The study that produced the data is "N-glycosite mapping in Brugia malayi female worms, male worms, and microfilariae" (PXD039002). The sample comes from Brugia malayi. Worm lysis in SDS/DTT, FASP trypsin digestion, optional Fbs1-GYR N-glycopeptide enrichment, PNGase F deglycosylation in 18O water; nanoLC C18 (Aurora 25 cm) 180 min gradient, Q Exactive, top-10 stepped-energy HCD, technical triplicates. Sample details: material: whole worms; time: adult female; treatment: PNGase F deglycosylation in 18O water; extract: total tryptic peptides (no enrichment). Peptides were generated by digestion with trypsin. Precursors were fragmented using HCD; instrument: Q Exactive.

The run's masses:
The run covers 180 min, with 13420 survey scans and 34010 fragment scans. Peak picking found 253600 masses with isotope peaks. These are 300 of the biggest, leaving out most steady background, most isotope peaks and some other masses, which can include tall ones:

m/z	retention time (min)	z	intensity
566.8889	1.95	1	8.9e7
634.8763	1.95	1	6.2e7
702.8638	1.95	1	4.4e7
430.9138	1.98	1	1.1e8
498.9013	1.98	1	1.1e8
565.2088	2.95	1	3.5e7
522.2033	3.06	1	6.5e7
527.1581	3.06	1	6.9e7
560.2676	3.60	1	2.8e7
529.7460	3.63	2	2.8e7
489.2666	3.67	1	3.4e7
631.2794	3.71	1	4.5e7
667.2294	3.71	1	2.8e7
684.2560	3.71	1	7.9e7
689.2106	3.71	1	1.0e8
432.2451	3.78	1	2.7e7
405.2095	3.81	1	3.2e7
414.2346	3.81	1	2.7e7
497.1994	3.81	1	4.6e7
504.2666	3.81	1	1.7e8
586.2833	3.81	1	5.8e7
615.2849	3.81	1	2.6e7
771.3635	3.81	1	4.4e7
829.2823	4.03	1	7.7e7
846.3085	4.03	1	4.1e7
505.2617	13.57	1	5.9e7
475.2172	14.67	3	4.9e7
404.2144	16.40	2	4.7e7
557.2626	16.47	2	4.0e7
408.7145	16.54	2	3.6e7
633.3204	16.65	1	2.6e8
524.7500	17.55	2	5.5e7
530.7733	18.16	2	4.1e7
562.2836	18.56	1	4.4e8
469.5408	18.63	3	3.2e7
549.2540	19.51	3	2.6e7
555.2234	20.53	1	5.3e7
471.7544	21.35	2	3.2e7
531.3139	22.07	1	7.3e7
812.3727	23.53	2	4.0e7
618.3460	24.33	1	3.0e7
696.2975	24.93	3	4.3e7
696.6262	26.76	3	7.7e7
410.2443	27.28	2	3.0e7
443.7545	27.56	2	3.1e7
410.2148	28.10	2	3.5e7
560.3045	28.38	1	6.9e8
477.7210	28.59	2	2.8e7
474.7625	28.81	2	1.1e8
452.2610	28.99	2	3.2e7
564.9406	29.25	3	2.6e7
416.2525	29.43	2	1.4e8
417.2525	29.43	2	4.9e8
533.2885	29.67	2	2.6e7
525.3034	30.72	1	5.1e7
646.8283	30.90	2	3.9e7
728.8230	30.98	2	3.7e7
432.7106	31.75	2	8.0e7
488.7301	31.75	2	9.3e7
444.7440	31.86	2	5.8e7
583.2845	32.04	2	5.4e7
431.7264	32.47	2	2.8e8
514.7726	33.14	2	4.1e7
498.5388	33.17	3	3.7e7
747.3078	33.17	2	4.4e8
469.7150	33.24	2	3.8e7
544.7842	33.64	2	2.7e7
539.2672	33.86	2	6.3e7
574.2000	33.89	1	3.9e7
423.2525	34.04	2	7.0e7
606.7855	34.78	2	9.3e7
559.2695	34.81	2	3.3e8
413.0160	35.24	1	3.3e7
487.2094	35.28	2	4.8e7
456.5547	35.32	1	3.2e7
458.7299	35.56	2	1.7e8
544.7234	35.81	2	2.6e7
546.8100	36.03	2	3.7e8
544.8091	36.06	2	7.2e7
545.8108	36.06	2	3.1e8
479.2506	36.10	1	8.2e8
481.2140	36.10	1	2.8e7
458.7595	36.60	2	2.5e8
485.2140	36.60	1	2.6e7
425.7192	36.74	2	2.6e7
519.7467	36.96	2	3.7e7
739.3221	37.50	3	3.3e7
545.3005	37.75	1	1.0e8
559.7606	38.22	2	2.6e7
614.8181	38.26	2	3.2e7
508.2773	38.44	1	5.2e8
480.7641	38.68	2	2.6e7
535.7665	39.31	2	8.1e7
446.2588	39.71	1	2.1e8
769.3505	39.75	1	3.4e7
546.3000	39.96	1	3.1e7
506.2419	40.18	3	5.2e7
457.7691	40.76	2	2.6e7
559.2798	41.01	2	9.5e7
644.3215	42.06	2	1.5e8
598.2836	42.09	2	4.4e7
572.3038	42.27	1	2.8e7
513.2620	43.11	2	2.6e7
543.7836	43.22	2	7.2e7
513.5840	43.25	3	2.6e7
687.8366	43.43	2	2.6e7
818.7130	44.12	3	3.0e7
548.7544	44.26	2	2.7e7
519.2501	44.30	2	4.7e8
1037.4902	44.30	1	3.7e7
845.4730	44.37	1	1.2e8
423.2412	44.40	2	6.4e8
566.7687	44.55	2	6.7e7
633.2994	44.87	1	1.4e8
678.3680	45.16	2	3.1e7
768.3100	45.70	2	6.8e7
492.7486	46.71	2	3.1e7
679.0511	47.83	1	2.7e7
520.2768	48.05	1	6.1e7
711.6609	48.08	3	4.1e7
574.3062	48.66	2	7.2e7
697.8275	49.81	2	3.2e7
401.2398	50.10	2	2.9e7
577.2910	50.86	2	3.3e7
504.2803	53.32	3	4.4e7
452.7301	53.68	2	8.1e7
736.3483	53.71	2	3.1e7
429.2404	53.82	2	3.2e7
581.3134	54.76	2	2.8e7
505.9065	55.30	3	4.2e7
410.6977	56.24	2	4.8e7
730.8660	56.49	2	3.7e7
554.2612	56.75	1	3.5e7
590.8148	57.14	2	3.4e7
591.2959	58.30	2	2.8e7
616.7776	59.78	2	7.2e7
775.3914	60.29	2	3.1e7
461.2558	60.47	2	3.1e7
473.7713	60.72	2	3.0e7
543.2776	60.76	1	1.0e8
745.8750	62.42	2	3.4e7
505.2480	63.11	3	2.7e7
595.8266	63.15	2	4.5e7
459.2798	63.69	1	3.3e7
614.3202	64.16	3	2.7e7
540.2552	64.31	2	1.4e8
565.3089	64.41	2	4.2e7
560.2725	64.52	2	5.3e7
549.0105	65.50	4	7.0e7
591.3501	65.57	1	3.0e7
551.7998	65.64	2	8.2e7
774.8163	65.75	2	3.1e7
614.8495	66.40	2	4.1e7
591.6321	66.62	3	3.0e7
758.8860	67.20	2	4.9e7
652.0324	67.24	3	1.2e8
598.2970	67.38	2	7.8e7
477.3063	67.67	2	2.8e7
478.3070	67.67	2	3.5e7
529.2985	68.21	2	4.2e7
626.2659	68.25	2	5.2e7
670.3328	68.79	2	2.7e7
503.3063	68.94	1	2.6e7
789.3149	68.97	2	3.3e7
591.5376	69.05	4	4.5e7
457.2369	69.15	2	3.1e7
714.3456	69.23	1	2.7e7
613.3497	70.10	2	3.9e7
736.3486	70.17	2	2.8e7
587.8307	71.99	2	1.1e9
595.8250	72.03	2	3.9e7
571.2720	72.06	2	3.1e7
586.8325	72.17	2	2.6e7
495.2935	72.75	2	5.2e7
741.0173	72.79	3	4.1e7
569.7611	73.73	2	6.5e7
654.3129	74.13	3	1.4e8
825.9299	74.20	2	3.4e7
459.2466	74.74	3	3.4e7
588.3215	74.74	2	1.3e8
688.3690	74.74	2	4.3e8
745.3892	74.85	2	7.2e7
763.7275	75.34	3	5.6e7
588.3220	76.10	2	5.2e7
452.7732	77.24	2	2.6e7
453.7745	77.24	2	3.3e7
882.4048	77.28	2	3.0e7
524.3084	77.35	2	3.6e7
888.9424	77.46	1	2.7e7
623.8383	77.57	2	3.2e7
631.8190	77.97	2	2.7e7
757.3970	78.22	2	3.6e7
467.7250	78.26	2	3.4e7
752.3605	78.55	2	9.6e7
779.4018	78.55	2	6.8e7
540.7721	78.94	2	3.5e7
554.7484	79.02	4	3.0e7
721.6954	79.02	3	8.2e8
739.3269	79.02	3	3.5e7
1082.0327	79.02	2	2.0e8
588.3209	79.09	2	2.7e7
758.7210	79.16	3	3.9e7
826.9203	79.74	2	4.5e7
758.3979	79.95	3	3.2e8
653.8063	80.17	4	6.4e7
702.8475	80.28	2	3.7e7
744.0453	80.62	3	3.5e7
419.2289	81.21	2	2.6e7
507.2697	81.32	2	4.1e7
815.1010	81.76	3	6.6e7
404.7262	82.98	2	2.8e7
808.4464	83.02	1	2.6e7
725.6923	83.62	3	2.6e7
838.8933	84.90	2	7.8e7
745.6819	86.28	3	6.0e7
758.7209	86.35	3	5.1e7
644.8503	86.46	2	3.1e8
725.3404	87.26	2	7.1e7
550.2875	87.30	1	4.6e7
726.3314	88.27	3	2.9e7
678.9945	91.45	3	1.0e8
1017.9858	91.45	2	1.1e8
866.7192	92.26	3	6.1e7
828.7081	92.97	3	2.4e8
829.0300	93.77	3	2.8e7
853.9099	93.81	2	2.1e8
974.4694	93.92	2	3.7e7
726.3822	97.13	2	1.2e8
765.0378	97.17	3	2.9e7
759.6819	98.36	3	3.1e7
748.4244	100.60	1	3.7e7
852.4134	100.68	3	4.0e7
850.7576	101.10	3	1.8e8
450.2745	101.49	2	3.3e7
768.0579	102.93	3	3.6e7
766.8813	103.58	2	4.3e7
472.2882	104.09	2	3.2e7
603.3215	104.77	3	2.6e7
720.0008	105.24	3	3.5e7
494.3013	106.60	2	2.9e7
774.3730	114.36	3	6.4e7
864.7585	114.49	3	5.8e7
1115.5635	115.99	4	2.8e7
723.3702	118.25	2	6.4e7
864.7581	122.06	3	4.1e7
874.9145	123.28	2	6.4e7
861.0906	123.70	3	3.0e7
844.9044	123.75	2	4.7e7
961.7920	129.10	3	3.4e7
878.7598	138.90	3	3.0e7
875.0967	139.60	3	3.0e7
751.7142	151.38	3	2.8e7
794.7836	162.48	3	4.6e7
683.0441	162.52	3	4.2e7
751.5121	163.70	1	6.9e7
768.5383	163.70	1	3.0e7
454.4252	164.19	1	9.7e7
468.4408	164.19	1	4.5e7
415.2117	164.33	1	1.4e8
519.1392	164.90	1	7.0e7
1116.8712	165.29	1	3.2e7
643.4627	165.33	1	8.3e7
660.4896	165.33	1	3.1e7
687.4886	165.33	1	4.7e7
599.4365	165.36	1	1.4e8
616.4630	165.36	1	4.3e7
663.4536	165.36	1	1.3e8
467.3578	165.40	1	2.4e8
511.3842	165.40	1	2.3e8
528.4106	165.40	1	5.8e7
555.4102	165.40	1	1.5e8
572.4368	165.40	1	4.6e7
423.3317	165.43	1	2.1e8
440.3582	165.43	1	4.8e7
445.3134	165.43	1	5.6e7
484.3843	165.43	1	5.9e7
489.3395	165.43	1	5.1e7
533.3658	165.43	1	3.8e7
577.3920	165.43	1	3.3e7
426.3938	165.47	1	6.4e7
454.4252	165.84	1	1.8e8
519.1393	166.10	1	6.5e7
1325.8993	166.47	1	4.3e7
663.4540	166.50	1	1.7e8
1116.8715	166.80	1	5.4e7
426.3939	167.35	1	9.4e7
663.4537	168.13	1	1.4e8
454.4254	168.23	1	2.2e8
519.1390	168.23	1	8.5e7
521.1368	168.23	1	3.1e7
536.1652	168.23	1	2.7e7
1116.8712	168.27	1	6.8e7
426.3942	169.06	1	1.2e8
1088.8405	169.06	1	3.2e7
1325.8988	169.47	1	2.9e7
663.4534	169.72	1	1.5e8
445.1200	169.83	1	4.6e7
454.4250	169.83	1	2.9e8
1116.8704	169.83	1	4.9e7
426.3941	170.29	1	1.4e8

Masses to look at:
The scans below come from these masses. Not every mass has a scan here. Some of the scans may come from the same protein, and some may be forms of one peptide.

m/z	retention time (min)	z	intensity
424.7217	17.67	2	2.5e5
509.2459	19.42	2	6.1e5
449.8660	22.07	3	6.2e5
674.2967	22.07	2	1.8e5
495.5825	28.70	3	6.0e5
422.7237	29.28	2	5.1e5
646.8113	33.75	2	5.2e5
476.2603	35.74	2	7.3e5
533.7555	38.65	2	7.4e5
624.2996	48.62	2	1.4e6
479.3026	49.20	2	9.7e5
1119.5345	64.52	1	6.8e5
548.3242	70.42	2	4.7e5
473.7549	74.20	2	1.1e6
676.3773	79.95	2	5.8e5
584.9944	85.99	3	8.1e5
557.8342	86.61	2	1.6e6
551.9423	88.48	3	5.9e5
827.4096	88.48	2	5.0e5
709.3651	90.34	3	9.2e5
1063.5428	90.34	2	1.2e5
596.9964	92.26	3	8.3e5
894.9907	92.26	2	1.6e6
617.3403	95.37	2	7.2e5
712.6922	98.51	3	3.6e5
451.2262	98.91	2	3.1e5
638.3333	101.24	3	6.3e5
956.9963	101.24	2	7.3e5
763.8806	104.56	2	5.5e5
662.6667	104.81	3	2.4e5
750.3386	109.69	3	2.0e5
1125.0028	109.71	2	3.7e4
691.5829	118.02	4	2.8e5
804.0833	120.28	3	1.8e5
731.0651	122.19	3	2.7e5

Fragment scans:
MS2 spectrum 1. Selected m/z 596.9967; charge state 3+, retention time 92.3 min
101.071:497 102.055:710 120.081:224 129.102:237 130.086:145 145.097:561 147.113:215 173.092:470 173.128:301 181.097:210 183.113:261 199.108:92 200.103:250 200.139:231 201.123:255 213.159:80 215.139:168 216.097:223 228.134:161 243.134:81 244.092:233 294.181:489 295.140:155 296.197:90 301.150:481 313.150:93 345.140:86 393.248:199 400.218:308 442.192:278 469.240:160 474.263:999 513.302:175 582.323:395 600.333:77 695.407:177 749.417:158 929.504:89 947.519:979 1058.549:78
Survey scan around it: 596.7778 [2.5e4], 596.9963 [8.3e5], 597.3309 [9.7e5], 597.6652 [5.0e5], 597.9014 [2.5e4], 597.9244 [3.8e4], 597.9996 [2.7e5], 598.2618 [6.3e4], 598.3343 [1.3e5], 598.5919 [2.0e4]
Suggested sequence: TAQVLSIEPTNELVFK (very high, 99%)
Ions assigned:
y8++	474.263
y8+	947.519
imm(E)	102.055
a2+	145.097
imm(Q)	101.071
y2+	294.181
b3+	301.150
b2+	173.092
b6-H2O+	582.323
b4+	400.218
internal LS-CO	173.128
internal EPTN	442.192
internal LS-H2O	183.113
internal LS	201.123
internal AQ	200.103
y1-H2O+	129.102
internal NE	244.092
internal QV-CO	200.139
imm(F)	120.081
internal TN	216.097
y1+	147.113
internal PT-H2O	181.097
y3+	393.248
b7-H2O+	695.407
b5+	513.302
internal IE-CO	215.139
internal QV	228.134
y6+	749.417
internal PTN-H2O	295.140
y1-NH3+	130.086
internal PTN	313.150
internal PT	199.108
y8-H2O+	929.504
internal TNE	345.140
internal IE	243.134
internal VL	213.159
y9-H2O+	1058.549
b6+	600.333

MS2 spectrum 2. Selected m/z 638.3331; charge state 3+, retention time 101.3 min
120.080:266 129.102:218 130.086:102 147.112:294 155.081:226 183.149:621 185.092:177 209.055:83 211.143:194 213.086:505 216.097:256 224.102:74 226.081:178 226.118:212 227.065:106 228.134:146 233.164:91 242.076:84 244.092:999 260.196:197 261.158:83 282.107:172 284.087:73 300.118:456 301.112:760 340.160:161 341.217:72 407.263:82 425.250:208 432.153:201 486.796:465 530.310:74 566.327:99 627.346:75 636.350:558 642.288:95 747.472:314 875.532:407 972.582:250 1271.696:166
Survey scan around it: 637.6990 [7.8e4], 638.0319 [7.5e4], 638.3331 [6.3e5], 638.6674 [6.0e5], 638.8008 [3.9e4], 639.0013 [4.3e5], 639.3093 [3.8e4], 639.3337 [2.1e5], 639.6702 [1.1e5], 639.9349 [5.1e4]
Suggested sequence: NEGMPIPDSPGAGGILFIK (very high, 99%)
Ions assigned:
b2+	244.092
b3+	301.112
internal PI-CO	183.149
y13++	636.350
internal PD	213.086
y10++	486.796
internal PDS	300.118
y9+	875.532
y7+	747.472
y1+	147.112
imm(F)	120.080
a2+	216.097
y10+	972.582
internal PG	155.081
y1-H2O+	129.102
internal PGA	226.118
b4+	432.153
y2+	260.196
internal PI	211.143
b2-H2O+	226.081
internal SP	185.092
internal PDS-H2O	282.107
y13+	1271.696
internal PGAGG	340.160
internal GGI	228.134
b2-NH3+	227.065
y1-NH3+	130.086
b6+	642.288
internal LF-CO	233.164
internal LF	261.158
y3+	407.263
y13-H2O++	627.346
y11++	530.310
b3-NH3+	284.087
internal GGIL	341.217

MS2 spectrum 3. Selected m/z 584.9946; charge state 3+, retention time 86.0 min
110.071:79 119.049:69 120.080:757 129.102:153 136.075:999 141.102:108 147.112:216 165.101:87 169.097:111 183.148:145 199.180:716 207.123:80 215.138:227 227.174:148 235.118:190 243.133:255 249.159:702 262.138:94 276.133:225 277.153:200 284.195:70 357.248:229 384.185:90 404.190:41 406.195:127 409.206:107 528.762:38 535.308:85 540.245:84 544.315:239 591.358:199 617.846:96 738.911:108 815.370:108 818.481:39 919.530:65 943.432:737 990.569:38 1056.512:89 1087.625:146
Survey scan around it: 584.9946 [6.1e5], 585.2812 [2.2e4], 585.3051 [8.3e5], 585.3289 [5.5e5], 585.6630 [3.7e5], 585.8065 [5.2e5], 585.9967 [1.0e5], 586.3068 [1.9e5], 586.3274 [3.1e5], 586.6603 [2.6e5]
Suggested sequence: YIELFPATNIPHPIK (very high, 99%)
Ions assigned:
imm(Y)	136.075
imm(F)	120.080
a2+	249.159
internal IE	243.133
y10++	544.315
y3+	357.248
internal IE-CO	215.138
y1+	147.112
b2+	277.153
y5+	591.358
internal PH	235.118
y1-H2O+	129.102
y10+	1087.625
b3+	406.195
internal PA	169.097
y13++	738.911
internal PA-CO	141.102
y11++	617.846
internal PATN	384.185
y10-H2O++	535.308
internal PH-CO	207.123
imm(H)	110.071
y8+	919.530
y7+	818.481
y9+	990.569

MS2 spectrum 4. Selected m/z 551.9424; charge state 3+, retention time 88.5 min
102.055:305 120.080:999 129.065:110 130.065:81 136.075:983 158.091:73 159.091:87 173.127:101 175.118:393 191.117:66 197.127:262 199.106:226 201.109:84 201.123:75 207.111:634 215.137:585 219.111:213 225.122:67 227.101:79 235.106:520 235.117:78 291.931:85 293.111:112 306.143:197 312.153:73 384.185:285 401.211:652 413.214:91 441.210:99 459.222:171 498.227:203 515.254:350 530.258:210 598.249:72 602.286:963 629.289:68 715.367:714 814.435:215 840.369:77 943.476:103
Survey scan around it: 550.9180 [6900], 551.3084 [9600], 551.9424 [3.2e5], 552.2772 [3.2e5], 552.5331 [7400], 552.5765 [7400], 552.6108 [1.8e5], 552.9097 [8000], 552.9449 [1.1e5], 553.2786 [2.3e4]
Suggested sequence: EISFAYEVLSNPER (very high, 99%)
Ions assigned:
imm(F)	120.080
imm(Y)	136.075
y5+	602.286
y6+	715.367
y3+	401.211
internal SF-CO	207.111
a2+	215.137
internal SF	235.106
y1+	175.118
y4+	515.254
a1+	102.055
y3-NH3+	384.185
internal PE-CO	199.106
y7+	814.435
internal FA	219.111
b5-H2O+	530.258
y4-NH3+	498.227
internal SFA	306.143
b4-H2O+	459.222
internal YE	293.111
y8+	943.476
internal IS-CO	173.127
y3++	201.109
internal PE	227.101
b7+	840.369
internal IS	201.123
y1-NH3+	158.091
b3-H2O+	312.153
b2-H2O+	225.122
internal FA-CO	191.117

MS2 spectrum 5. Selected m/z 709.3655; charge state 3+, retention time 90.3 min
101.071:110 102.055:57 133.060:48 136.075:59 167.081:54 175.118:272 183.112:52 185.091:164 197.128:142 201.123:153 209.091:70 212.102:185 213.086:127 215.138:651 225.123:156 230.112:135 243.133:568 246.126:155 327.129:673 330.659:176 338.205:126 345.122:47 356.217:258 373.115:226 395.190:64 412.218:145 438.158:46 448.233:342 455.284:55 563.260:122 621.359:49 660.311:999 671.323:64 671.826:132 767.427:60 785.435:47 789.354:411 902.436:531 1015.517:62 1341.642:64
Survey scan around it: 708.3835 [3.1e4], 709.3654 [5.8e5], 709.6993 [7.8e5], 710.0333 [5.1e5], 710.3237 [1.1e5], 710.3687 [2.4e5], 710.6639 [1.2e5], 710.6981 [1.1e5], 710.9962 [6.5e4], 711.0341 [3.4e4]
Suggested sequence: ELIVTTQPNDILEPDC[+57.0215]IR (very high, 99%)
Ions assigned:
y5+	660.311
internal PND	327.129
a2+	215.138
b2+	243.133
y7+	902.436
y6+	789.354
y3+	448.233
y1+	175.118
b3+	356.217
internal PDC[+57.0215]	373.115
internal PN	212.102
y5++	330.659
internal PD-CO	185.091
b2-H2O+	225.123
internal VT	201.123
internal TQ	230.112
internal PD	213.086
b3-H2O+	338.205
y4+	563.260
imm(Q)	101.071
y11+	1341.642
y11++	671.323
y8+	1015.517
b7-H2O+	767.427
a1+	102.055
b4+	455.284
internal VT-H2O	183.112
b7+	785.435

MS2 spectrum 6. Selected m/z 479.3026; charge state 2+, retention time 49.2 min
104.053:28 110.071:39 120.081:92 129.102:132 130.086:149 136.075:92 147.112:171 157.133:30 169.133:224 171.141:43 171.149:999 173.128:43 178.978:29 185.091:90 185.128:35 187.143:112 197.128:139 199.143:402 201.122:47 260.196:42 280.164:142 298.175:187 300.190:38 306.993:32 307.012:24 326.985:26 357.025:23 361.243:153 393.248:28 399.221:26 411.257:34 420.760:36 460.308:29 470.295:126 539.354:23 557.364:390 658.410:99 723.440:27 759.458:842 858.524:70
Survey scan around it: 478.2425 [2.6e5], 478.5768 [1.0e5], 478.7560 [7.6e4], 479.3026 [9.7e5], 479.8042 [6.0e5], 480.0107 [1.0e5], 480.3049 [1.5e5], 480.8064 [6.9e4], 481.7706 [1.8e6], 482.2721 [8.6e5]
Suggested sequence: VVTTPVTLK (very high, 99%)
Ions assigned:
a2+	171.149
y7+	759.458
b2+	199.143
y5+	557.364
internal PV-CO	169.133
internal TPV	298.175
y1+	147.112
y3+	361.243
y1-NH3+	130.086
internal TPV-H2O	280.164
internal PV	197.128
y1-H2O+	129.102
p-H2O++	470.295
y6+	658.410
y8+	858.524
internal VT	201.122
internal VT-CO	173.128
y2+	260.196
b3+	300.190
y8-H2O++	420.760
internal PVTL	411.257
y4+	460.308
internal VTTP	399.221
y5-H2O+	539.354

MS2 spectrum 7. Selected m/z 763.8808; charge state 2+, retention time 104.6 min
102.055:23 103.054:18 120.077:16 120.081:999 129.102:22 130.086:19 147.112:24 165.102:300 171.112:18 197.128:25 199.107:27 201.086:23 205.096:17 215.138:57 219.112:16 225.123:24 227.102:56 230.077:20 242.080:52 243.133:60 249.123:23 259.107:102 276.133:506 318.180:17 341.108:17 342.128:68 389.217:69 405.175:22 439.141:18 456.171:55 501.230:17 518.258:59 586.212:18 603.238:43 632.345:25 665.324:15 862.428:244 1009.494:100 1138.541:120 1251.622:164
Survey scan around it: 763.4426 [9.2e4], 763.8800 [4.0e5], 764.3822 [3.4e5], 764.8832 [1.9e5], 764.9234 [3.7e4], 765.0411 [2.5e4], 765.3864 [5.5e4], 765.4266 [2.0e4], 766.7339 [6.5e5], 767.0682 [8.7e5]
Suggested sequence: FQIEFPEDNFLK (high, 90%)
Ions assigned:
imm(F)	120.081
b2+	276.133
y7+	862.428
y10+	1251.622
y9+	1138.541
b2-NH3+	259.107
y8+	1009.494
b3+	389.217
internal PED	342.128
internal IE	243.133
b4+	518.258
internal IE-CO	215.138
internal PE	227.102
internal PEDN	456.171
internal PEDNF	603.238
internal PE-CO	199.107
y1+	147.112
internal IE-H2O	225.123
imm(E)	102.055
y1-H2O+	129.102
internal DN	230.077
y1-NH3+	130.086
b4-NH3+	501.230
b5+	665.324

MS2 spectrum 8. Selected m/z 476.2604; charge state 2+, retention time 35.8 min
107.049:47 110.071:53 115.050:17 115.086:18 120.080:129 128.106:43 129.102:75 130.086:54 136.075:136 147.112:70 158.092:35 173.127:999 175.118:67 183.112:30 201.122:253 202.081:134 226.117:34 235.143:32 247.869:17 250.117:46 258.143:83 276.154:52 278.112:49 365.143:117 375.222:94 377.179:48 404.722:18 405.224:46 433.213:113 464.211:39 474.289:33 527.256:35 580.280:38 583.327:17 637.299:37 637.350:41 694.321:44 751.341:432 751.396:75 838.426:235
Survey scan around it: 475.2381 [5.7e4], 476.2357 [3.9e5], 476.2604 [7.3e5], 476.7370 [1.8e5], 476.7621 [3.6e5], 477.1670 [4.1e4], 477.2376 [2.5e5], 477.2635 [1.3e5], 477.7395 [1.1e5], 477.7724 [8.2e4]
Suggested sequence: ISNYVVEK (very high, 99%)
Ions assigned:
a2+	173.127
b2+	201.122
y7+	838.426
imm(Y)	136.075
internal SN	202.081
internal SNY	365.143
y3+	375.222
y2-H2O+	258.143
y1-H2O+	129.102
y6+	751.396
y1+	147.112
y1-NH3+	130.086
y2+	276.154
internal NY	278.112
internal NYV	377.179
internal NY-CO	250.117
y5+	637.350
internal SNYV	464.211
y4+	474.289
b2-H2O+	183.112

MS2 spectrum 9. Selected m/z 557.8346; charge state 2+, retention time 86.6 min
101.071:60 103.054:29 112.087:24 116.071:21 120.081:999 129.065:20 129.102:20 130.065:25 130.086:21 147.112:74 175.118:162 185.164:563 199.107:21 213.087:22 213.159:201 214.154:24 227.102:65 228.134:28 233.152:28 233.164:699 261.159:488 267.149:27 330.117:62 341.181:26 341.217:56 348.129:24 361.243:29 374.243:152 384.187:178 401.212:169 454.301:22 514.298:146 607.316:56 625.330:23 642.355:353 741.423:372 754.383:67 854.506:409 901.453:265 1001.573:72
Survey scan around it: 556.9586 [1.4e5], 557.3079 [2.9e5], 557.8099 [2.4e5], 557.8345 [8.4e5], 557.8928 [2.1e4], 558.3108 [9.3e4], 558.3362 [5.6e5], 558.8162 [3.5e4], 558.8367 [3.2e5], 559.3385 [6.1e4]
Suggested sequence: LFLVQLPER (very high, 99%)
Ions assigned:
imm(F)	120.081
a2+	233.164
internal LV-CO	185.164
b2+	261.159
y7+	854.506
y6+	741.423
y5+	642.355
internal LV	213.159
y3-NH3+	384.187
y3+	401.212
y1+	175.118
b3+	374.243
y4+	514.298
y8+	1001.573
internal PE	227.102
imm(Q)	101.071
internal LVQ	341.217
internal VQ	228.134
imm(R-NH3)	112.087
y5-NH3+	625.330
internal LVQL	454.301
internal PE-CO	199.107

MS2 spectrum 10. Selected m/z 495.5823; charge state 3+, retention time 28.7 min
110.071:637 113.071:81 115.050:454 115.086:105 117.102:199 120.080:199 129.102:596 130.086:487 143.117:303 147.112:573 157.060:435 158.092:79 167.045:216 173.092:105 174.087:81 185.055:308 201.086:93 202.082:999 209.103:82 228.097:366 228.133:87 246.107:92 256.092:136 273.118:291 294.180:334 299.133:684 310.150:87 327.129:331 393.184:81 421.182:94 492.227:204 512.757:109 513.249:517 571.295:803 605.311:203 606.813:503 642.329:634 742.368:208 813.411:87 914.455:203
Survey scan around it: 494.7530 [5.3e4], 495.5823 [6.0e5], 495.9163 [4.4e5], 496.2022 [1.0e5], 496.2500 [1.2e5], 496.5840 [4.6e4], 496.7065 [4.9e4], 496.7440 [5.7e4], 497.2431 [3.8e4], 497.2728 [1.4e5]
Suggested sequence: SNAAVQTAHIESEK (very high, 99%)
Ions assigned:
b2+	202.082
imm(H)	110.071
y12++	642.329
y1-H2O+	129.102
y1+	147.112
y9-NH3++	513.249
y11++	606.813
y1-NH3+	130.086
b4-NH3+	327.129
b2-NH3+	185.055
b3+	273.118
y6+	742.368
y4+	492.227
y5+	605.311
y8+	914.455
b3-NH3+	256.092
y9-H2O++	512.757
y3-H2O++	173.092
internal VQ	228.133
y7+	813.411
internal TAH	310.150
internal AH	209.103
a2+	174.087

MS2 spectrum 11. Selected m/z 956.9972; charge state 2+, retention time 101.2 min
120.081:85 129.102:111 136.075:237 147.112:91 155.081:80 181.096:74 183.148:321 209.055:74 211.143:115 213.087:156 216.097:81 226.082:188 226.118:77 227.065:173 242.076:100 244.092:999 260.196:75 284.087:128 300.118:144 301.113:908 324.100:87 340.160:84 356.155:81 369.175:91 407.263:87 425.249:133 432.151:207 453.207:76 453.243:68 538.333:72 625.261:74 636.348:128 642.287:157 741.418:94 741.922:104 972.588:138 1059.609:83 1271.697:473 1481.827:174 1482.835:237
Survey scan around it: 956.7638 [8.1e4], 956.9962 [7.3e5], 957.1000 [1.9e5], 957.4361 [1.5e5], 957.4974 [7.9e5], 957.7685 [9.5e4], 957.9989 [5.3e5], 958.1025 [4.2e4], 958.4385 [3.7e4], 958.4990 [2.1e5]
Same neutral mass as scan 2, at another charge and at about the same time. The peaks in common include scan 2's b4+, b6+, y1+, y2+, y3+, y10+, y13+ and y13++.
Suggested sequence: NEGMPIPDSPGAGGILFIK (very high, 99%)
Ions assigned:
b2+	244.092
b3+	301.113
y13+	1271.697
internal PI-CO	183.148
y15+ iso1	1482.835
b4+	432.151
b2-H2O+	226.082
y15+	1481.827
b2-NH3+	227.065
b6+	642.287
internal PD	213.087
internal PDS	300.118
y10+	972.588
y13++	636.348
b3-NH3+	284.087
internal PI	211.143
y1-H2O+	129.102
y15++ iso1	741.922
y15++	741.418
y1+	147.112
y3+	407.263
imm(F)	120.081
internal PGAGG	340.160
y11+	1059.609
a2+	216.097
internal PG	155.081
internal PGA	226.118
y2+	260.196
b6-NH3+	625.261
internal PGAGGI	453.243

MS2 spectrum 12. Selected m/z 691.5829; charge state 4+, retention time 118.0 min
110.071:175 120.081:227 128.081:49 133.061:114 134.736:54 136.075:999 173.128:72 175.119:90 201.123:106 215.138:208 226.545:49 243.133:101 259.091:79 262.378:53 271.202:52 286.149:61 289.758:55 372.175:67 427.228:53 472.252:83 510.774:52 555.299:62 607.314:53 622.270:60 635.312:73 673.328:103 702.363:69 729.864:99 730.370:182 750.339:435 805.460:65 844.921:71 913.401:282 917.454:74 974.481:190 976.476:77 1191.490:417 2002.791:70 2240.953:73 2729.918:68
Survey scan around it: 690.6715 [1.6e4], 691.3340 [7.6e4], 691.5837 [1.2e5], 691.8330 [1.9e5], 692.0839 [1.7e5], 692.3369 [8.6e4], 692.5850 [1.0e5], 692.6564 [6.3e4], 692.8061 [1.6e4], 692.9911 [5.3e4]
Suggested sequence: RESVYDYYDILEEIGSGAFGSVHR as its M+1 isotope (very high, 99%)
Ions assigned:
imm(Y)	136.075
b6+	750.339
b9+	1191.490
b7+	913.401
imm(F)	120.081
internal LE-CO	215.138
y10+	974.481
y14++ iso1	730.370
imm(H)	110.071
y13++	673.328
internal LE	243.133
y14++	729.864
y1+	175.119
b4+	472.252
internal EE	259.091
y9+	917.454
b5+	635.312
y6+	702.363
internal LEE	372.175
y5+	555.299
b2+	286.149
a5+	607.314

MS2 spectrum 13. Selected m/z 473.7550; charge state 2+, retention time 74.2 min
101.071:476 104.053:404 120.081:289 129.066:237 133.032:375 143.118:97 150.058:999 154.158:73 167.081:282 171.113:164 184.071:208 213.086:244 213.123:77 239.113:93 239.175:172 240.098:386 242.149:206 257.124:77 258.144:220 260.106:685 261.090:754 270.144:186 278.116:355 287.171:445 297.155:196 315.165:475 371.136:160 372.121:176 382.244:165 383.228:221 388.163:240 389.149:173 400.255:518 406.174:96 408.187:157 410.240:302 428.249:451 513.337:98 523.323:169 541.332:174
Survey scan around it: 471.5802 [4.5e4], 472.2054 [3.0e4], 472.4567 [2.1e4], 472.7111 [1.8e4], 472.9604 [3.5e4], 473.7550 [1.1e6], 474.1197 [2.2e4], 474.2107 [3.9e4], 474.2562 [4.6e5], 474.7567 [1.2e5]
Suggested sequence: LGSGLIQQM (very high, 99%)
Ions assigned:
y1+	150.058
y2-NH3+	261.090
y2-H2O+	260.106
a5+	400.255
imm(Q)	101.071
b4+	315.165
b5+	428.249
a4+	287.171
imm(M)	104.053
y2+	278.116
b5-H2O+	410.240
y3-H2O+	388.163
b3+	258.144
internal IQ	242.149
b4-H2O+	297.155
b6+	541.332
y3-NH3+	389.149
b6-H2O+	523.323
b2+	171.113
a6+	513.337
a2+	143.118
y3+	406.174
internal QQ	257.124

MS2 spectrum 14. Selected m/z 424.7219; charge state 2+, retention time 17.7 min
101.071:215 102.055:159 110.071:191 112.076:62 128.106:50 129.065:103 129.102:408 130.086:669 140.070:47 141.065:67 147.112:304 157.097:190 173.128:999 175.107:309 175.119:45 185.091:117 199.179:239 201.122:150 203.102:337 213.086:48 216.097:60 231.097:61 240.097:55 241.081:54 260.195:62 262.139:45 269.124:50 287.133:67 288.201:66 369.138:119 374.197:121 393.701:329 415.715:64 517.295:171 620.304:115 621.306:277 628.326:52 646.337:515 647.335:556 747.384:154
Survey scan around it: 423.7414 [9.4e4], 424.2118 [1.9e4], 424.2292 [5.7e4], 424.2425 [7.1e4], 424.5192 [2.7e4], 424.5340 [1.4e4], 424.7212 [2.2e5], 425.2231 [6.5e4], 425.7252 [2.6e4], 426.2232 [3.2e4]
Suggested sequence: TTEEQLK (very high, 98%)
Ions assigned:
y1-NH3+	130.086
y5+	646.337
y1-H2O+	129.102
b2+	203.102
a2+	175.107
y1+	147.112
imm(Q)	101.071
y4+	517.295
imm(E)	102.055
y6+	747.384
y6++	374.197
b2-H2O+	185.091
p-H2O++	415.715
y2+	260.195
y5-H2O+	628.326

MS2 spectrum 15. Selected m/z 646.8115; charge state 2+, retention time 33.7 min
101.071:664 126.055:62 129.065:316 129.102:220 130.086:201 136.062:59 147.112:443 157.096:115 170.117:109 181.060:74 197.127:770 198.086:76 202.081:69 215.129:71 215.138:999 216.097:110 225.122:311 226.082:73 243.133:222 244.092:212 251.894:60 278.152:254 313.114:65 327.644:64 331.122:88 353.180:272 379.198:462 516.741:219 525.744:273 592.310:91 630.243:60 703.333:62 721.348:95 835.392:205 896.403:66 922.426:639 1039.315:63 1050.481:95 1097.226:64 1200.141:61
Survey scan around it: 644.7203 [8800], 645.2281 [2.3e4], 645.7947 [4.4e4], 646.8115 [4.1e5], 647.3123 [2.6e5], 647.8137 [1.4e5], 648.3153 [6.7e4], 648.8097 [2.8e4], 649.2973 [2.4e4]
Suggested sequence: EIQSNENVTMK (very high, 99%)
Ions assigned:
a2+	215.138
imm(Q)	101.071
y8+	922.426
y3+	379.198
y1+	147.112
b2-H2O+	225.122
y9++	525.744
b3-H2O+	353.180
y2+	278.152
b2+	243.133
y1-H2O+	129.102
y9-H2O++	516.741
internal NE	244.092
y7+	835.392
y1-NH3+	130.086
internal QS	216.097
y6+	721.348
y9+	1050.481
y5+	592.310
internal SNE	331.122
internal QS-H2O	198.086
internal NE-H2O	226.082
internal SN	202.081
b8-H2O+	896.403
internal SNE-H2O	313.114

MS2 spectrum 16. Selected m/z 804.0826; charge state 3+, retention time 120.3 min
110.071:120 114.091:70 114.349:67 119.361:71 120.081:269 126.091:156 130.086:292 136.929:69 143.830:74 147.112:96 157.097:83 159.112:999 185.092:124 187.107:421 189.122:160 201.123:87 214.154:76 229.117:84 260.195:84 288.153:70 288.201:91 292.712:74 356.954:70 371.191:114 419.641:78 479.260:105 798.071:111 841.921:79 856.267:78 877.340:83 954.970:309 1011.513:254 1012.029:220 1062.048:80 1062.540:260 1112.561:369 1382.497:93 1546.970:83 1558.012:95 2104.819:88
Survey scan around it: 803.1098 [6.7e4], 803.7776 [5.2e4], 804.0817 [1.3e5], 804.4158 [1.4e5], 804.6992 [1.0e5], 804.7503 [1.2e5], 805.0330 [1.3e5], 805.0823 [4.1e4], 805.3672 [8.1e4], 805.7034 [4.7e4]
Suggested sequence: SVTTLDIEEFFRPLNC[+57.0215]VEIK (high, 90%)
Ions assigned:
a2+	159.112
b2+	187.107
y18++	1112.561
y15++	954.970
y1-NH3+	130.086
imm(F)	120.081
b4-H2O+	371.191
p-H2O+++	798.071
y1+	147.112
internal VT	201.123
internal LD	229.117
y2+	260.195
y17++	1062.048
b3+	288.153

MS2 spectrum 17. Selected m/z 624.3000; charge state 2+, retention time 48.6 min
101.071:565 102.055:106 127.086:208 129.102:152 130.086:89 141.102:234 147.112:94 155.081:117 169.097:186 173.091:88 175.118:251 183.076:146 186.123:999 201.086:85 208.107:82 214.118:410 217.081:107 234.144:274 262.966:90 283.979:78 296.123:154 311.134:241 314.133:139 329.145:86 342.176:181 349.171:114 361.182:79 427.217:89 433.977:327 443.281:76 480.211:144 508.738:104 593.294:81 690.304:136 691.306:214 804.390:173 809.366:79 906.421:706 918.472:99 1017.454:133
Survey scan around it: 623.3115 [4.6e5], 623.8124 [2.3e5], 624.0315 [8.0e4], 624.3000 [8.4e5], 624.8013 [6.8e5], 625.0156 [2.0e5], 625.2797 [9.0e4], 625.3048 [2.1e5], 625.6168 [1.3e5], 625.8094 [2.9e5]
Suggested sequence: NVQPSELMDSK (very high, 99%)
Ions assigned:
a2+	186.123
y8+	906.421
imm(Q)	101.071
b2+	214.118
y2+	234.144
b3+	342.176
internal PSE-H2O	296.123
y1-H2O+	129.102
y4+	480.211
internal PSE	314.133
y9-NH3+	1017.454
y3+	349.171
internal SE	217.081
imm(E)	102.055
y9-H2O++	508.738
y1+	147.112
internal PSEL	427.217
y1-NH3+	130.086
y5+	593.294
y7+	809.366

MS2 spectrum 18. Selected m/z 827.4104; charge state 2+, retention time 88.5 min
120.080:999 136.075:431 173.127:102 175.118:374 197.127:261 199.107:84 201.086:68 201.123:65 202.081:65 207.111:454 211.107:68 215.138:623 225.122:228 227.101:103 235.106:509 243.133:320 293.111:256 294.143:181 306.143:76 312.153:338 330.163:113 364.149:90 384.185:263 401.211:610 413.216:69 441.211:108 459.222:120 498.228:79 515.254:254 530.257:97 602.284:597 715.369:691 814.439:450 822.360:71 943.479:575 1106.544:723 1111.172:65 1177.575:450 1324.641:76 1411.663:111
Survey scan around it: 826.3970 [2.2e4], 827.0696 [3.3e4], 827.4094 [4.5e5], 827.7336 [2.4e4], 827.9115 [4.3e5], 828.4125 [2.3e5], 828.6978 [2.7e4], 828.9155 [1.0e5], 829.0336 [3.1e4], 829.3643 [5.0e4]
Same neutral mass as scan 4, at another charge and at about the same time. Shared peaks include that scan's y1+, y3+, y4+, y5+, y6+, y7+ and y8+.
Suggested sequence: EISFAYEVLSNPER (very high, 99%)
Ions assigned:
imm(F)	120.080
y9+	1106.544
y6+	715.369
a2+	215.138
y3+	401.211
y5+	602.284
y8+	943.479
internal SF	235.106
internal SF-CO	207.111
y10+	1177.575
y7+	814.439
imm(Y)	136.075
y1+	175.118
b3-H2O+	312.153
b2+	243.133
y3-NH3+	384.185
internal YE	293.111
y4+	515.254
b2-H2O+	225.122
b4-H2O+	459.222
b3+	330.163
y12+	1411.663
internal PE	227.101
internal IS-CO	173.127
b5-H2O+	530.257
internal AYE	364.149
internal PE-CO	199.107
y4-NH3+	498.228
y11+	1324.641
internal SFA	306.143
b7-H2O+	822.360
internal SN	202.081
internal IS	201.123

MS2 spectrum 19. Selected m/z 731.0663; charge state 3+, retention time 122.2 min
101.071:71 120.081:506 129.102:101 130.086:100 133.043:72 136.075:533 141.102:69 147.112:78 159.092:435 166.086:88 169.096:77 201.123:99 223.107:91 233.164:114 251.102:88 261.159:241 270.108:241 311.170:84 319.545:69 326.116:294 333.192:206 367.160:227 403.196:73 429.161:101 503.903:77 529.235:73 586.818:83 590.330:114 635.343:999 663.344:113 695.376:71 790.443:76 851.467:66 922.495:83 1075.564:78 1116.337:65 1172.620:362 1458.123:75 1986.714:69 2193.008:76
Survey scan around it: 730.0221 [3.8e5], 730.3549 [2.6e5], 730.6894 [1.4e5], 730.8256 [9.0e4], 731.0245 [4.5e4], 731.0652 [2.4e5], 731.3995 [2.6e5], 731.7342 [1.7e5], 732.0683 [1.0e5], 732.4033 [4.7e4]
Suggested sequence: FLIQSVYAPPGDLSLGSIWK (high, 90%)
Ions assigned:
y12++	635.343
imm(Y)	136.075
imm(F)	120.081
imm(W)	159.092
y11+	1172.620
internal PGD	270.108
b2+	261.159
internal PPGD	367.160
y2+	333.192
a2+	233.164
y5+	590.330
y1-H2O+	129.102
y1-NH3+	130.086
internal LS	201.123
b8+	922.495
y11++	586.818
y1+	147.112
y10+	1075.564
internal AP	169.096
y7+	790.443
imm(Q)	101.071
internal AP-CO	141.102
b7+	851.467

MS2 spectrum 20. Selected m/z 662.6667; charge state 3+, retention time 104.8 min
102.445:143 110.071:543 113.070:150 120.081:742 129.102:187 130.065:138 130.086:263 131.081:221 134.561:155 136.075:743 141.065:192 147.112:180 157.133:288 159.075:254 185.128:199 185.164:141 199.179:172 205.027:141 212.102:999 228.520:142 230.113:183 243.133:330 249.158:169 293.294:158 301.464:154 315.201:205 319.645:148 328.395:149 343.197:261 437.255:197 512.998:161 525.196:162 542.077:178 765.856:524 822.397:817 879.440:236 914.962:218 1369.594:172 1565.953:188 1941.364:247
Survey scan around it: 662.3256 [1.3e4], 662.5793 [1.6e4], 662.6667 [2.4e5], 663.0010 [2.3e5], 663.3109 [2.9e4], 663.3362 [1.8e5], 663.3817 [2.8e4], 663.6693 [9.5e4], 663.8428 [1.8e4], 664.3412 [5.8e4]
Suggested sequence: ASAILEYLETHYATFEK (high, 90%)
Ions assigned:
b3-H2O+	212.102
y13++	822.397
imm(Y)	136.075
imm(F)	120.081
imm(H)	110.071
y12++	765.856
internal LE	243.133
internal AI-CO	157.133
y1-NH3+	130.086
b4+	343.197
b2+	159.075
a2+	131.081
a4+	315.201
internal AI	185.128
b2-H2O+	141.065
y1-H2O+	129.102
b3+	230.113
y1+	147.112

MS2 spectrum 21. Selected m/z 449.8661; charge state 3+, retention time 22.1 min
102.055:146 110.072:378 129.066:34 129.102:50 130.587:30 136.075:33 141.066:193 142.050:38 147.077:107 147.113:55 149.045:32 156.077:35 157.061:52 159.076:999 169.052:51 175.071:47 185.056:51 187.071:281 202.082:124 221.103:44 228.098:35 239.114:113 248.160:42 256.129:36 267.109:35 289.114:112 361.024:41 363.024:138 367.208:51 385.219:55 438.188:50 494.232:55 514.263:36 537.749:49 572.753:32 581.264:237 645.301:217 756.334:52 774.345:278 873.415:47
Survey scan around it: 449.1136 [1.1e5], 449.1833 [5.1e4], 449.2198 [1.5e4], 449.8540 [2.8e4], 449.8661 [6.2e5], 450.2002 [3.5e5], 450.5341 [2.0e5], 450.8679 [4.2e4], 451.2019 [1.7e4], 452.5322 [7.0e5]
Suggested sequence: DASSNVEMEHTK (very high, 99%)
Ions assigned:
a2+	159.076
imm(H)	110.072
b2+	187.071
y6+	774.345
y10++	581.264
y5+	645.301
imm(E)	102.055
internal SN	202.082
internal HT	239.114
internal SSN	289.114
internal SS-CO	147.077
y1+	147.113
y8++	494.232
y3+	385.219
y6-H2O+	756.334
internal SS-H2O	157.061
y3-H2O+	367.208
y1-H2O+	129.102
y9++	537.749
internal SS	175.071
y7+	873.415
internal HT-H2O	221.103
y2+	248.160
y4+	514.263
internal EH	267.109
y10-NH3++	572.753

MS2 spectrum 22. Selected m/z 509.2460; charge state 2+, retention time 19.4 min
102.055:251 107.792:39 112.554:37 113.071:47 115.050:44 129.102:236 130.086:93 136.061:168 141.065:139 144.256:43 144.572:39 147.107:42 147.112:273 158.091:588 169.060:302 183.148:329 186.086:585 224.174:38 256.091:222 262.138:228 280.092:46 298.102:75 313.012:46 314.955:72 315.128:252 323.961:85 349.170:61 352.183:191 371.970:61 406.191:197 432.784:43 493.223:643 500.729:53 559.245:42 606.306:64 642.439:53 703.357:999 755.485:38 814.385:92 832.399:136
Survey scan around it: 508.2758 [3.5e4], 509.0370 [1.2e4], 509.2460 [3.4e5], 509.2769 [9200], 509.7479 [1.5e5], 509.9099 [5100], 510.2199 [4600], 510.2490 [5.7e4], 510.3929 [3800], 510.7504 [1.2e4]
Suggested sequence: NAEPISGSDK (very high, 99%)
Ions assigned:
y7+	703.357
y5+	493.223
a2+	158.091
b2+	186.086
b2-NH3+	169.060
y1+	147.112
b3+	315.128
imm(E)	102.055
y1-H2O+	129.102
y2+	262.138
y4+	406.191
y7++	352.183
y8+	832.399
y1-NH3+	130.086
y8-H2O+	814.385
b3-NH3+	298.102
y6+	606.306
y3+	349.170
p-NH3++	500.729

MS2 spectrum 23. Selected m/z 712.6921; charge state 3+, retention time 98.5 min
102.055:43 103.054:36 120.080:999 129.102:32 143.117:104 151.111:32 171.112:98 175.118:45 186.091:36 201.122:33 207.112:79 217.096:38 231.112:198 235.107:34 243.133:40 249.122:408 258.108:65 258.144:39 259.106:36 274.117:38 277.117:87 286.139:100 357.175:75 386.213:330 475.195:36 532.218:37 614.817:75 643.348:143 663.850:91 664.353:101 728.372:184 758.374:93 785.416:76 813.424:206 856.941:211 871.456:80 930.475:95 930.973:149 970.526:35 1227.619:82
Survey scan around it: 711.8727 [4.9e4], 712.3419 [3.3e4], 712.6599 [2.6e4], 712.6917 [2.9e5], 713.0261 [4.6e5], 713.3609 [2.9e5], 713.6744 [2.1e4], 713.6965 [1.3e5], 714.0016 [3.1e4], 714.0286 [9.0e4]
Suggested sequence: EFFSGLEVADAVIDKEPGGR (very high, 99%)
Ions assigned:
imm(F)	120.080
a2+	249.122
y4+	386.213
y17++	856.941
y16++	813.424
y14++	728.372
y18++ iso1	930.973
y6+	643.348
internal GL-CO	143.117
y13++ iso1	664.353
internal VAD	286.139
internal GL	171.112
y18++	930.475
y7+	758.374
y13++	663.850
b2+	277.117
y12+	1227.619
y8+	871.456
internal FS-CO	207.112
internal VADA	357.175
internal ADA	258.108
y1+	175.118
a1+	102.055
internal LE	243.133
internal KE	258.144
internal FS-H2O	217.096
b2-H2O+	259.106
y9+	970.526
internal FS	235.107

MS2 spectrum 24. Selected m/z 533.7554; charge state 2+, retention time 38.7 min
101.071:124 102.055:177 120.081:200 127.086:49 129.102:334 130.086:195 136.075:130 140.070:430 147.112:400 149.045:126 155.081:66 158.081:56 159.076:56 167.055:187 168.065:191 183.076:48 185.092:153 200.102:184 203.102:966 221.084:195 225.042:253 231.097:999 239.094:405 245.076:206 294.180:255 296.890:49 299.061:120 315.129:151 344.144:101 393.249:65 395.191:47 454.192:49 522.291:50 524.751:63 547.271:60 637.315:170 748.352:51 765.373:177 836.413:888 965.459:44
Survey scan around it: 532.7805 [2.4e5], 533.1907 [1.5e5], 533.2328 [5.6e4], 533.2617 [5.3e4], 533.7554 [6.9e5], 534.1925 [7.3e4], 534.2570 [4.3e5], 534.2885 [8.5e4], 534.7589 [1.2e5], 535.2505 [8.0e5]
Suggested sequence: TEAQDEVFK (very high, 99%)
Ions assigned:
b2+	231.097
a2+	203.102
y7+	836.413
y1+	147.112
y1-H2O+	129.102
y2+	294.180
internal DE	245.076
imm(F)	120.081
y1-NH3+	130.086
internal AQ	200.102
y6+	765.373
imm(E)	102.055
y5+	637.315
internal AQD	315.129
imm(Q)	101.071
internal DEV	344.144
y3+	393.249
p-H2O++	524.751
y6-NH3+	748.352
y4+	522.291
y8+	965.459

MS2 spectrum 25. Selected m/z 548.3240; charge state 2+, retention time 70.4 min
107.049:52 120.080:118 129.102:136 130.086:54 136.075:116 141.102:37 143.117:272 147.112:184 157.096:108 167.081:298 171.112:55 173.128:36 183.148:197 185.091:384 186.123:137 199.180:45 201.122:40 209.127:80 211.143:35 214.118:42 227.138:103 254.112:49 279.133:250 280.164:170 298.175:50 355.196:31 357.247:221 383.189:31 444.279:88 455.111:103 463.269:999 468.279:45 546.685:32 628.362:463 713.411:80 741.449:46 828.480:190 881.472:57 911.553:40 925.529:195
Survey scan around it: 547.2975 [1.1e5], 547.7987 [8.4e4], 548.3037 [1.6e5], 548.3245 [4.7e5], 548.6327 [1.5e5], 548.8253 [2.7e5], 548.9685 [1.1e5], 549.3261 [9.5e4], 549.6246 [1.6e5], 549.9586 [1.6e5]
Suggested sequence: GLPSLPSSPIK (very high, 99%)
Ions assigned:
y9++	463.269
y6+	628.362
internal PS	185.091
internal PS-H2O	167.081
a2+	143.117
y3+	357.247
internal LP-CO	183.148
y9+	925.529
y8+	828.480
y1+	147.112
internal LPS-H2O	280.164
y1-H2O+	129.102
internal PS-CO	157.096
y4+	444.279
b2+	171.112
y1-NH3+	130.086
internal LPS	298.175
y7+	741.449
b5+	468.279
internal SL	201.122
internal SL-CO	173.128
internal LP	211.143
b4+	355.196

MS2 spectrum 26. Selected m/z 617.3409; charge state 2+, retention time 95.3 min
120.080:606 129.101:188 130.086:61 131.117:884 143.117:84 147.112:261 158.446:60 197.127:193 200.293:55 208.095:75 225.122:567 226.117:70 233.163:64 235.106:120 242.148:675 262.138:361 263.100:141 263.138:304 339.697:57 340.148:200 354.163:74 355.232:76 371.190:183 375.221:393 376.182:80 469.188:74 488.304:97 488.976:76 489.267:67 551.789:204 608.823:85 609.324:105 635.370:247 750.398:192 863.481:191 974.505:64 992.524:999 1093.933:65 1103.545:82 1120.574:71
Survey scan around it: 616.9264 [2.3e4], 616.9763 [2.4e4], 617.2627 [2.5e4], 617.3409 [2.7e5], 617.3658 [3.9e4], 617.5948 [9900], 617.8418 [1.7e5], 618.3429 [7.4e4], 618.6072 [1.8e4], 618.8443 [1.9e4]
Suggested sequence: LQELDFLLDK (very high, 99%)
Ions assigned:
y8+	992.524
b2+	242.148
imm(F)	120.080
b2-NH3+	225.122
y3+	375.221
y2+	262.138
y1+	147.112
y5+	635.370
y9-H2O++	551.789
y6+	750.398
y7+	863.481
y1-H2O+	129.101
b3+	371.190
internal DF	263.100
internal DF-CO	235.106
p-NH3++ iso1	609.324
y4+	488.304
p-NH3++	608.823
y9-NH3+	1103.545
internal LDF	376.182
b3-NH3+	354.163
y9+	1120.574
internal LDFL	489.267
y8-H2O+	974.505
y1-NH3+	130.086

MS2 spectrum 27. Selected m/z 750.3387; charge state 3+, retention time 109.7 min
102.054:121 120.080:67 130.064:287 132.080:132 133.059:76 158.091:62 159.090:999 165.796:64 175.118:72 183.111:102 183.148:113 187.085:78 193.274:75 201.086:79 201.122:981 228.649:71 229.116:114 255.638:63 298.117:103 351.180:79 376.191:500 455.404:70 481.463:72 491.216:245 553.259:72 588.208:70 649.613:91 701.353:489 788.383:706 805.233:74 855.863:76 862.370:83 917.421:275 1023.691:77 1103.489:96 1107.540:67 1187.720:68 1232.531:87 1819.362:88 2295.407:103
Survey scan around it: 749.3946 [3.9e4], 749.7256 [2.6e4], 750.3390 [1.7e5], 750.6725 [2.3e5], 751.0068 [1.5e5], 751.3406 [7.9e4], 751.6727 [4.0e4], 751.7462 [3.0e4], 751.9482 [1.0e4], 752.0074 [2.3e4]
Suggested sequence: DIDSTWAEVEWESPLDGGSR (high, 90%)
Ions assigned:
imm(W)	159.090
a2+	201.122
y8+	788.383
y4+	376.191
y7+	701.353
y9+	917.421
y5+	491.216
imm(E)	102.054
b2+	229.116
y10+	1103.489
y11+	1232.531
y7++	351.180
internal AE	201.086
y1+	175.118
y1-NH3+	158.091

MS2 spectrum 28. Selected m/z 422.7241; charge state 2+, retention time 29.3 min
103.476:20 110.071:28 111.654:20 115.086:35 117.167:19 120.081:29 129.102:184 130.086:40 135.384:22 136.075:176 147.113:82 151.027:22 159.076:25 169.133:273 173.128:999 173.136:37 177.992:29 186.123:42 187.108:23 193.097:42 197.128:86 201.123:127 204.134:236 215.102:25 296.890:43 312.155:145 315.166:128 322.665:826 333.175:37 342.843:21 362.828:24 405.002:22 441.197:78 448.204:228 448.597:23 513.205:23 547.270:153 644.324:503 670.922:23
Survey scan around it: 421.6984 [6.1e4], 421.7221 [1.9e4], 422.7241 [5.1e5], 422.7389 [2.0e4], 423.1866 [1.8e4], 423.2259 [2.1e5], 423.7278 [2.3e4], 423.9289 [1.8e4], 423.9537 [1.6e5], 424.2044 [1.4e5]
Suggested sequence: SLPVDEGK (very high, 99%)
Ions assigned:
a2+	173.128
y6++	322.665
y6+	644.324
internal PV-CO	169.133
y2+	204.134
y4+	448.204
y1-H2O+	129.102
y5+	547.270
internal PVD	312.155
y3-H2O+	315.166
b2+	201.123
internal PV	197.128
y1+	147.113
internal PVDE	441.197
y2-H2O+	186.123
y1-NH3+	130.086
y3+	333.175
internal VD	215.102
y2-NH3+	187.108

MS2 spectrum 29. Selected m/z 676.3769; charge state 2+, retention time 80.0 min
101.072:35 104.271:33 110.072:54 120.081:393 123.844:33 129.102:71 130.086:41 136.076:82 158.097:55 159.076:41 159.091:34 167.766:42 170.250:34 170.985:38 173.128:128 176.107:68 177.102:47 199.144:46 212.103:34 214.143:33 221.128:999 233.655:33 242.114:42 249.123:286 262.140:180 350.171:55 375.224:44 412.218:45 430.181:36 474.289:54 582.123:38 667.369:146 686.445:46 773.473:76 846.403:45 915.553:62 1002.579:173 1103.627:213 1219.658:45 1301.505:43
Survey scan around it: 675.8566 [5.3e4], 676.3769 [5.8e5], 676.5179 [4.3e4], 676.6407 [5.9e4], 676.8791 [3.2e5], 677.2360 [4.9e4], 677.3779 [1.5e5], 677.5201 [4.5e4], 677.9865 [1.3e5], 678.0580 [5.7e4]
Suggested sequence: TFTSAASLVVLDK (very high, 99%)
Ions assigned:
a2+	221.128
imm(F)	120.081
b2+	249.123
y11+	1103.627
y2+	262.140
y10+	1002.579
p-H2O++	667.369
y7+	773.473
y1-H2O+	129.102
y9+	915.553
b3+	350.171
y4+	474.289
y6+	686.445
internal VV	199.144
y3+	375.224
internal SA	159.076
y1-NH3+	130.086

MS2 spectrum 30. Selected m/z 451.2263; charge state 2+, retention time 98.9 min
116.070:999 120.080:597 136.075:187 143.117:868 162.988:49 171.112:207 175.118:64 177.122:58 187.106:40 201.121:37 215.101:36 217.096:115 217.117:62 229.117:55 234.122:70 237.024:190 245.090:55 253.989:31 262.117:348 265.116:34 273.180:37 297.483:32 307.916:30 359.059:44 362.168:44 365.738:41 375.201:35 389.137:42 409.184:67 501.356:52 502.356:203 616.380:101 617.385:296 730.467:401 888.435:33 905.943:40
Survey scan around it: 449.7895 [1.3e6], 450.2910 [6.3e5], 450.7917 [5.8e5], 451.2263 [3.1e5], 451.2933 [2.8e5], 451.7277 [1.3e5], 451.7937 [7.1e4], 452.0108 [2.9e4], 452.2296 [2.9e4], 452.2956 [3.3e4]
Suggested sequence: FNFLYTP (high, 85%)
Ions assigned:
y1+	116.070
imm(F)	120.080
b2+	262.117
imm(Y)	136.075
a2+	234.122
b3+	409.184
y2+	217.117
b2-NH3+	245.090
y3-H2O+	362.168
internal NFL	375.201
internal YT	265.116

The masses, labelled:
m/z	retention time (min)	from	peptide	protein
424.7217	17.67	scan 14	TTEEQLK	Bm4095 (A0A1U7F3Q3)
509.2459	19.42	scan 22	NAEPISGSDK	bma-unc-22
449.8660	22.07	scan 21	DASSNVEMEHTK	Major sperm protein (A0A4E9FNH6)
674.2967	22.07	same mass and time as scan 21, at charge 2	DASSNVEMEHTK	Major sperm protein (A0A4E9FNH6)
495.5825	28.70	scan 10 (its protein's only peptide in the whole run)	SNAAVQTAHIESEK	Bma-pat-12 (rests on one peptide)
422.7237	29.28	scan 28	SLPVDEGK	Bm4095 (A0A1U7F3Q3)
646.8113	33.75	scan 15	EIQSNENVTMK	bma-unc-22
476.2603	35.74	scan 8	ISNYVVEK	bma-unc-22
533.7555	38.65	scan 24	TEAQDEVFK	bma-unc-22
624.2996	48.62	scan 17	NVQPSELMDSK	Major sperm protein (A0A4E9FNH6)
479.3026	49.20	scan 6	VVTTPVTLK	BMBAC01L03.02
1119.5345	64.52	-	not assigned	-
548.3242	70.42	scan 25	GLPSLPSSPIK	bma-unc-22
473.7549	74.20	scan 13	LGSGLIQQM	Bma-dnj-19
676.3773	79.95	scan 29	TFTSAASLVVLDK	bma-unc-22
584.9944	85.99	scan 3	YIELFPATNIPHPIK	Bma-hrpf-2.1
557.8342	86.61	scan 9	LFLVQLPER	BMBAC01L03.02
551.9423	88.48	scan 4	EISFAYEVLSNPER	Bma-dnj-19
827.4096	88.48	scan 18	EISFAYEVLSNPER	Bma-dnj-19
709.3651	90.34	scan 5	ELIVTTQPNDILEPDC[+57.0215]IR	Bma-dnj-19
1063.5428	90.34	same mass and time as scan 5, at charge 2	ELIVTTQPNDILEPDC[+57.0215]IR	Bma-dnj-19
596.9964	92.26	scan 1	TAQVLSIEPTNELVFK	Major sperm protein (A0A4E9FNH6)
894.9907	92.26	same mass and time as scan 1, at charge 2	TAQVLSIEPTNELVFK	Major sperm protein (A0A4E9FNH6)
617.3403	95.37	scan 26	LQELDFLLDK	Bm59
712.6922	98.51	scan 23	EFFSGLEVADAVIDKEPGGR	Bma-hrpf-2.1
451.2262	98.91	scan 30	FNFLYTP	BMBAC01L03.02
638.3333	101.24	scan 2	NEGMPIPDSPGAGGILFIK	Bma-dnj-19
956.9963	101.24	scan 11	NEGMPIPDSPGAGGILFIK	Bma-dnj-19
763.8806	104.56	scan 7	FQIEFPEDNFLK	Bma-dnj-19
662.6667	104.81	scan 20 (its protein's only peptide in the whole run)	ASAILEYLETHYATFEK	Bma-csn-3 (rests on one peptide)
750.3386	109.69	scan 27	DIDSTWAEVEWESPLDGGSR	bma-unc-22
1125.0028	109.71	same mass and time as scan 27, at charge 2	DIDSTWAEVEWESPLDGGSR	bma-unc-22
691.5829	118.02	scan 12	RESVYDYYDILEEIGSGAFGSVHR as its M+1 isotope	bma-unc-22
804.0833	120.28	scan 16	SVTTLDIEEFFRPLNC[+57.0215]VEIK	Bma-hrpf-2.1
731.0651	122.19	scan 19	FLIQSVYAPPGDLSLGSIWK	Major sperm protein (A0A4E9FNH6)

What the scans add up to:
- Scans 1, 17, 19 and 21: 4 peptides of Major sperm protein (Bm3796, A0A4E9FNH6). These scans cover residues 4-19, 77-88 and 91-121 of its 232 residues.
- Scans 2, 4, 5, 7, 11, 13 and 18: 5 peptides of DnaJ protein, putative (Bma-dnj-19, A0A4E9FHB4). These scans cover residues 60-73, 186-194, 305-322 and 326-356 of its 434 residues.
- Scans 3, 16 and 23: 3 peptides of Bm7103 (Bma-hrpf-2.1, A0A0I9N7L0). These scans cover residues 107-126, 264-283 and 321-335 of its 401 residues.
- Scans 6, 9 and 30: 3 peptides of Cleavage and polyadenylation specificity factor subunit 5 (BMBAC01L03.02, Q8I712). These scans cover residues 18-26, 176-184 and 224-230 of its 230 residues.
- Scans 8, 12, 15, 22, 24, 25, 27 and 29: 8 peptides of non-specific serine/threonine protein kinase (bma-unc-22, A0A0K0JSP5). These scans cover residues 4947-4966, 5120-5130, 5187-5195, 5358-5365, 5661-5670, 5859-5882, 6647-6657 and 6688-6700 of its 6796 residues.
- Scans 14 and 28: 2 peptides of Bm4095 (Bm1_17505, A0A1U7F3Q3). These scans cover residues 98-105 and 159-165 of its 408 residues.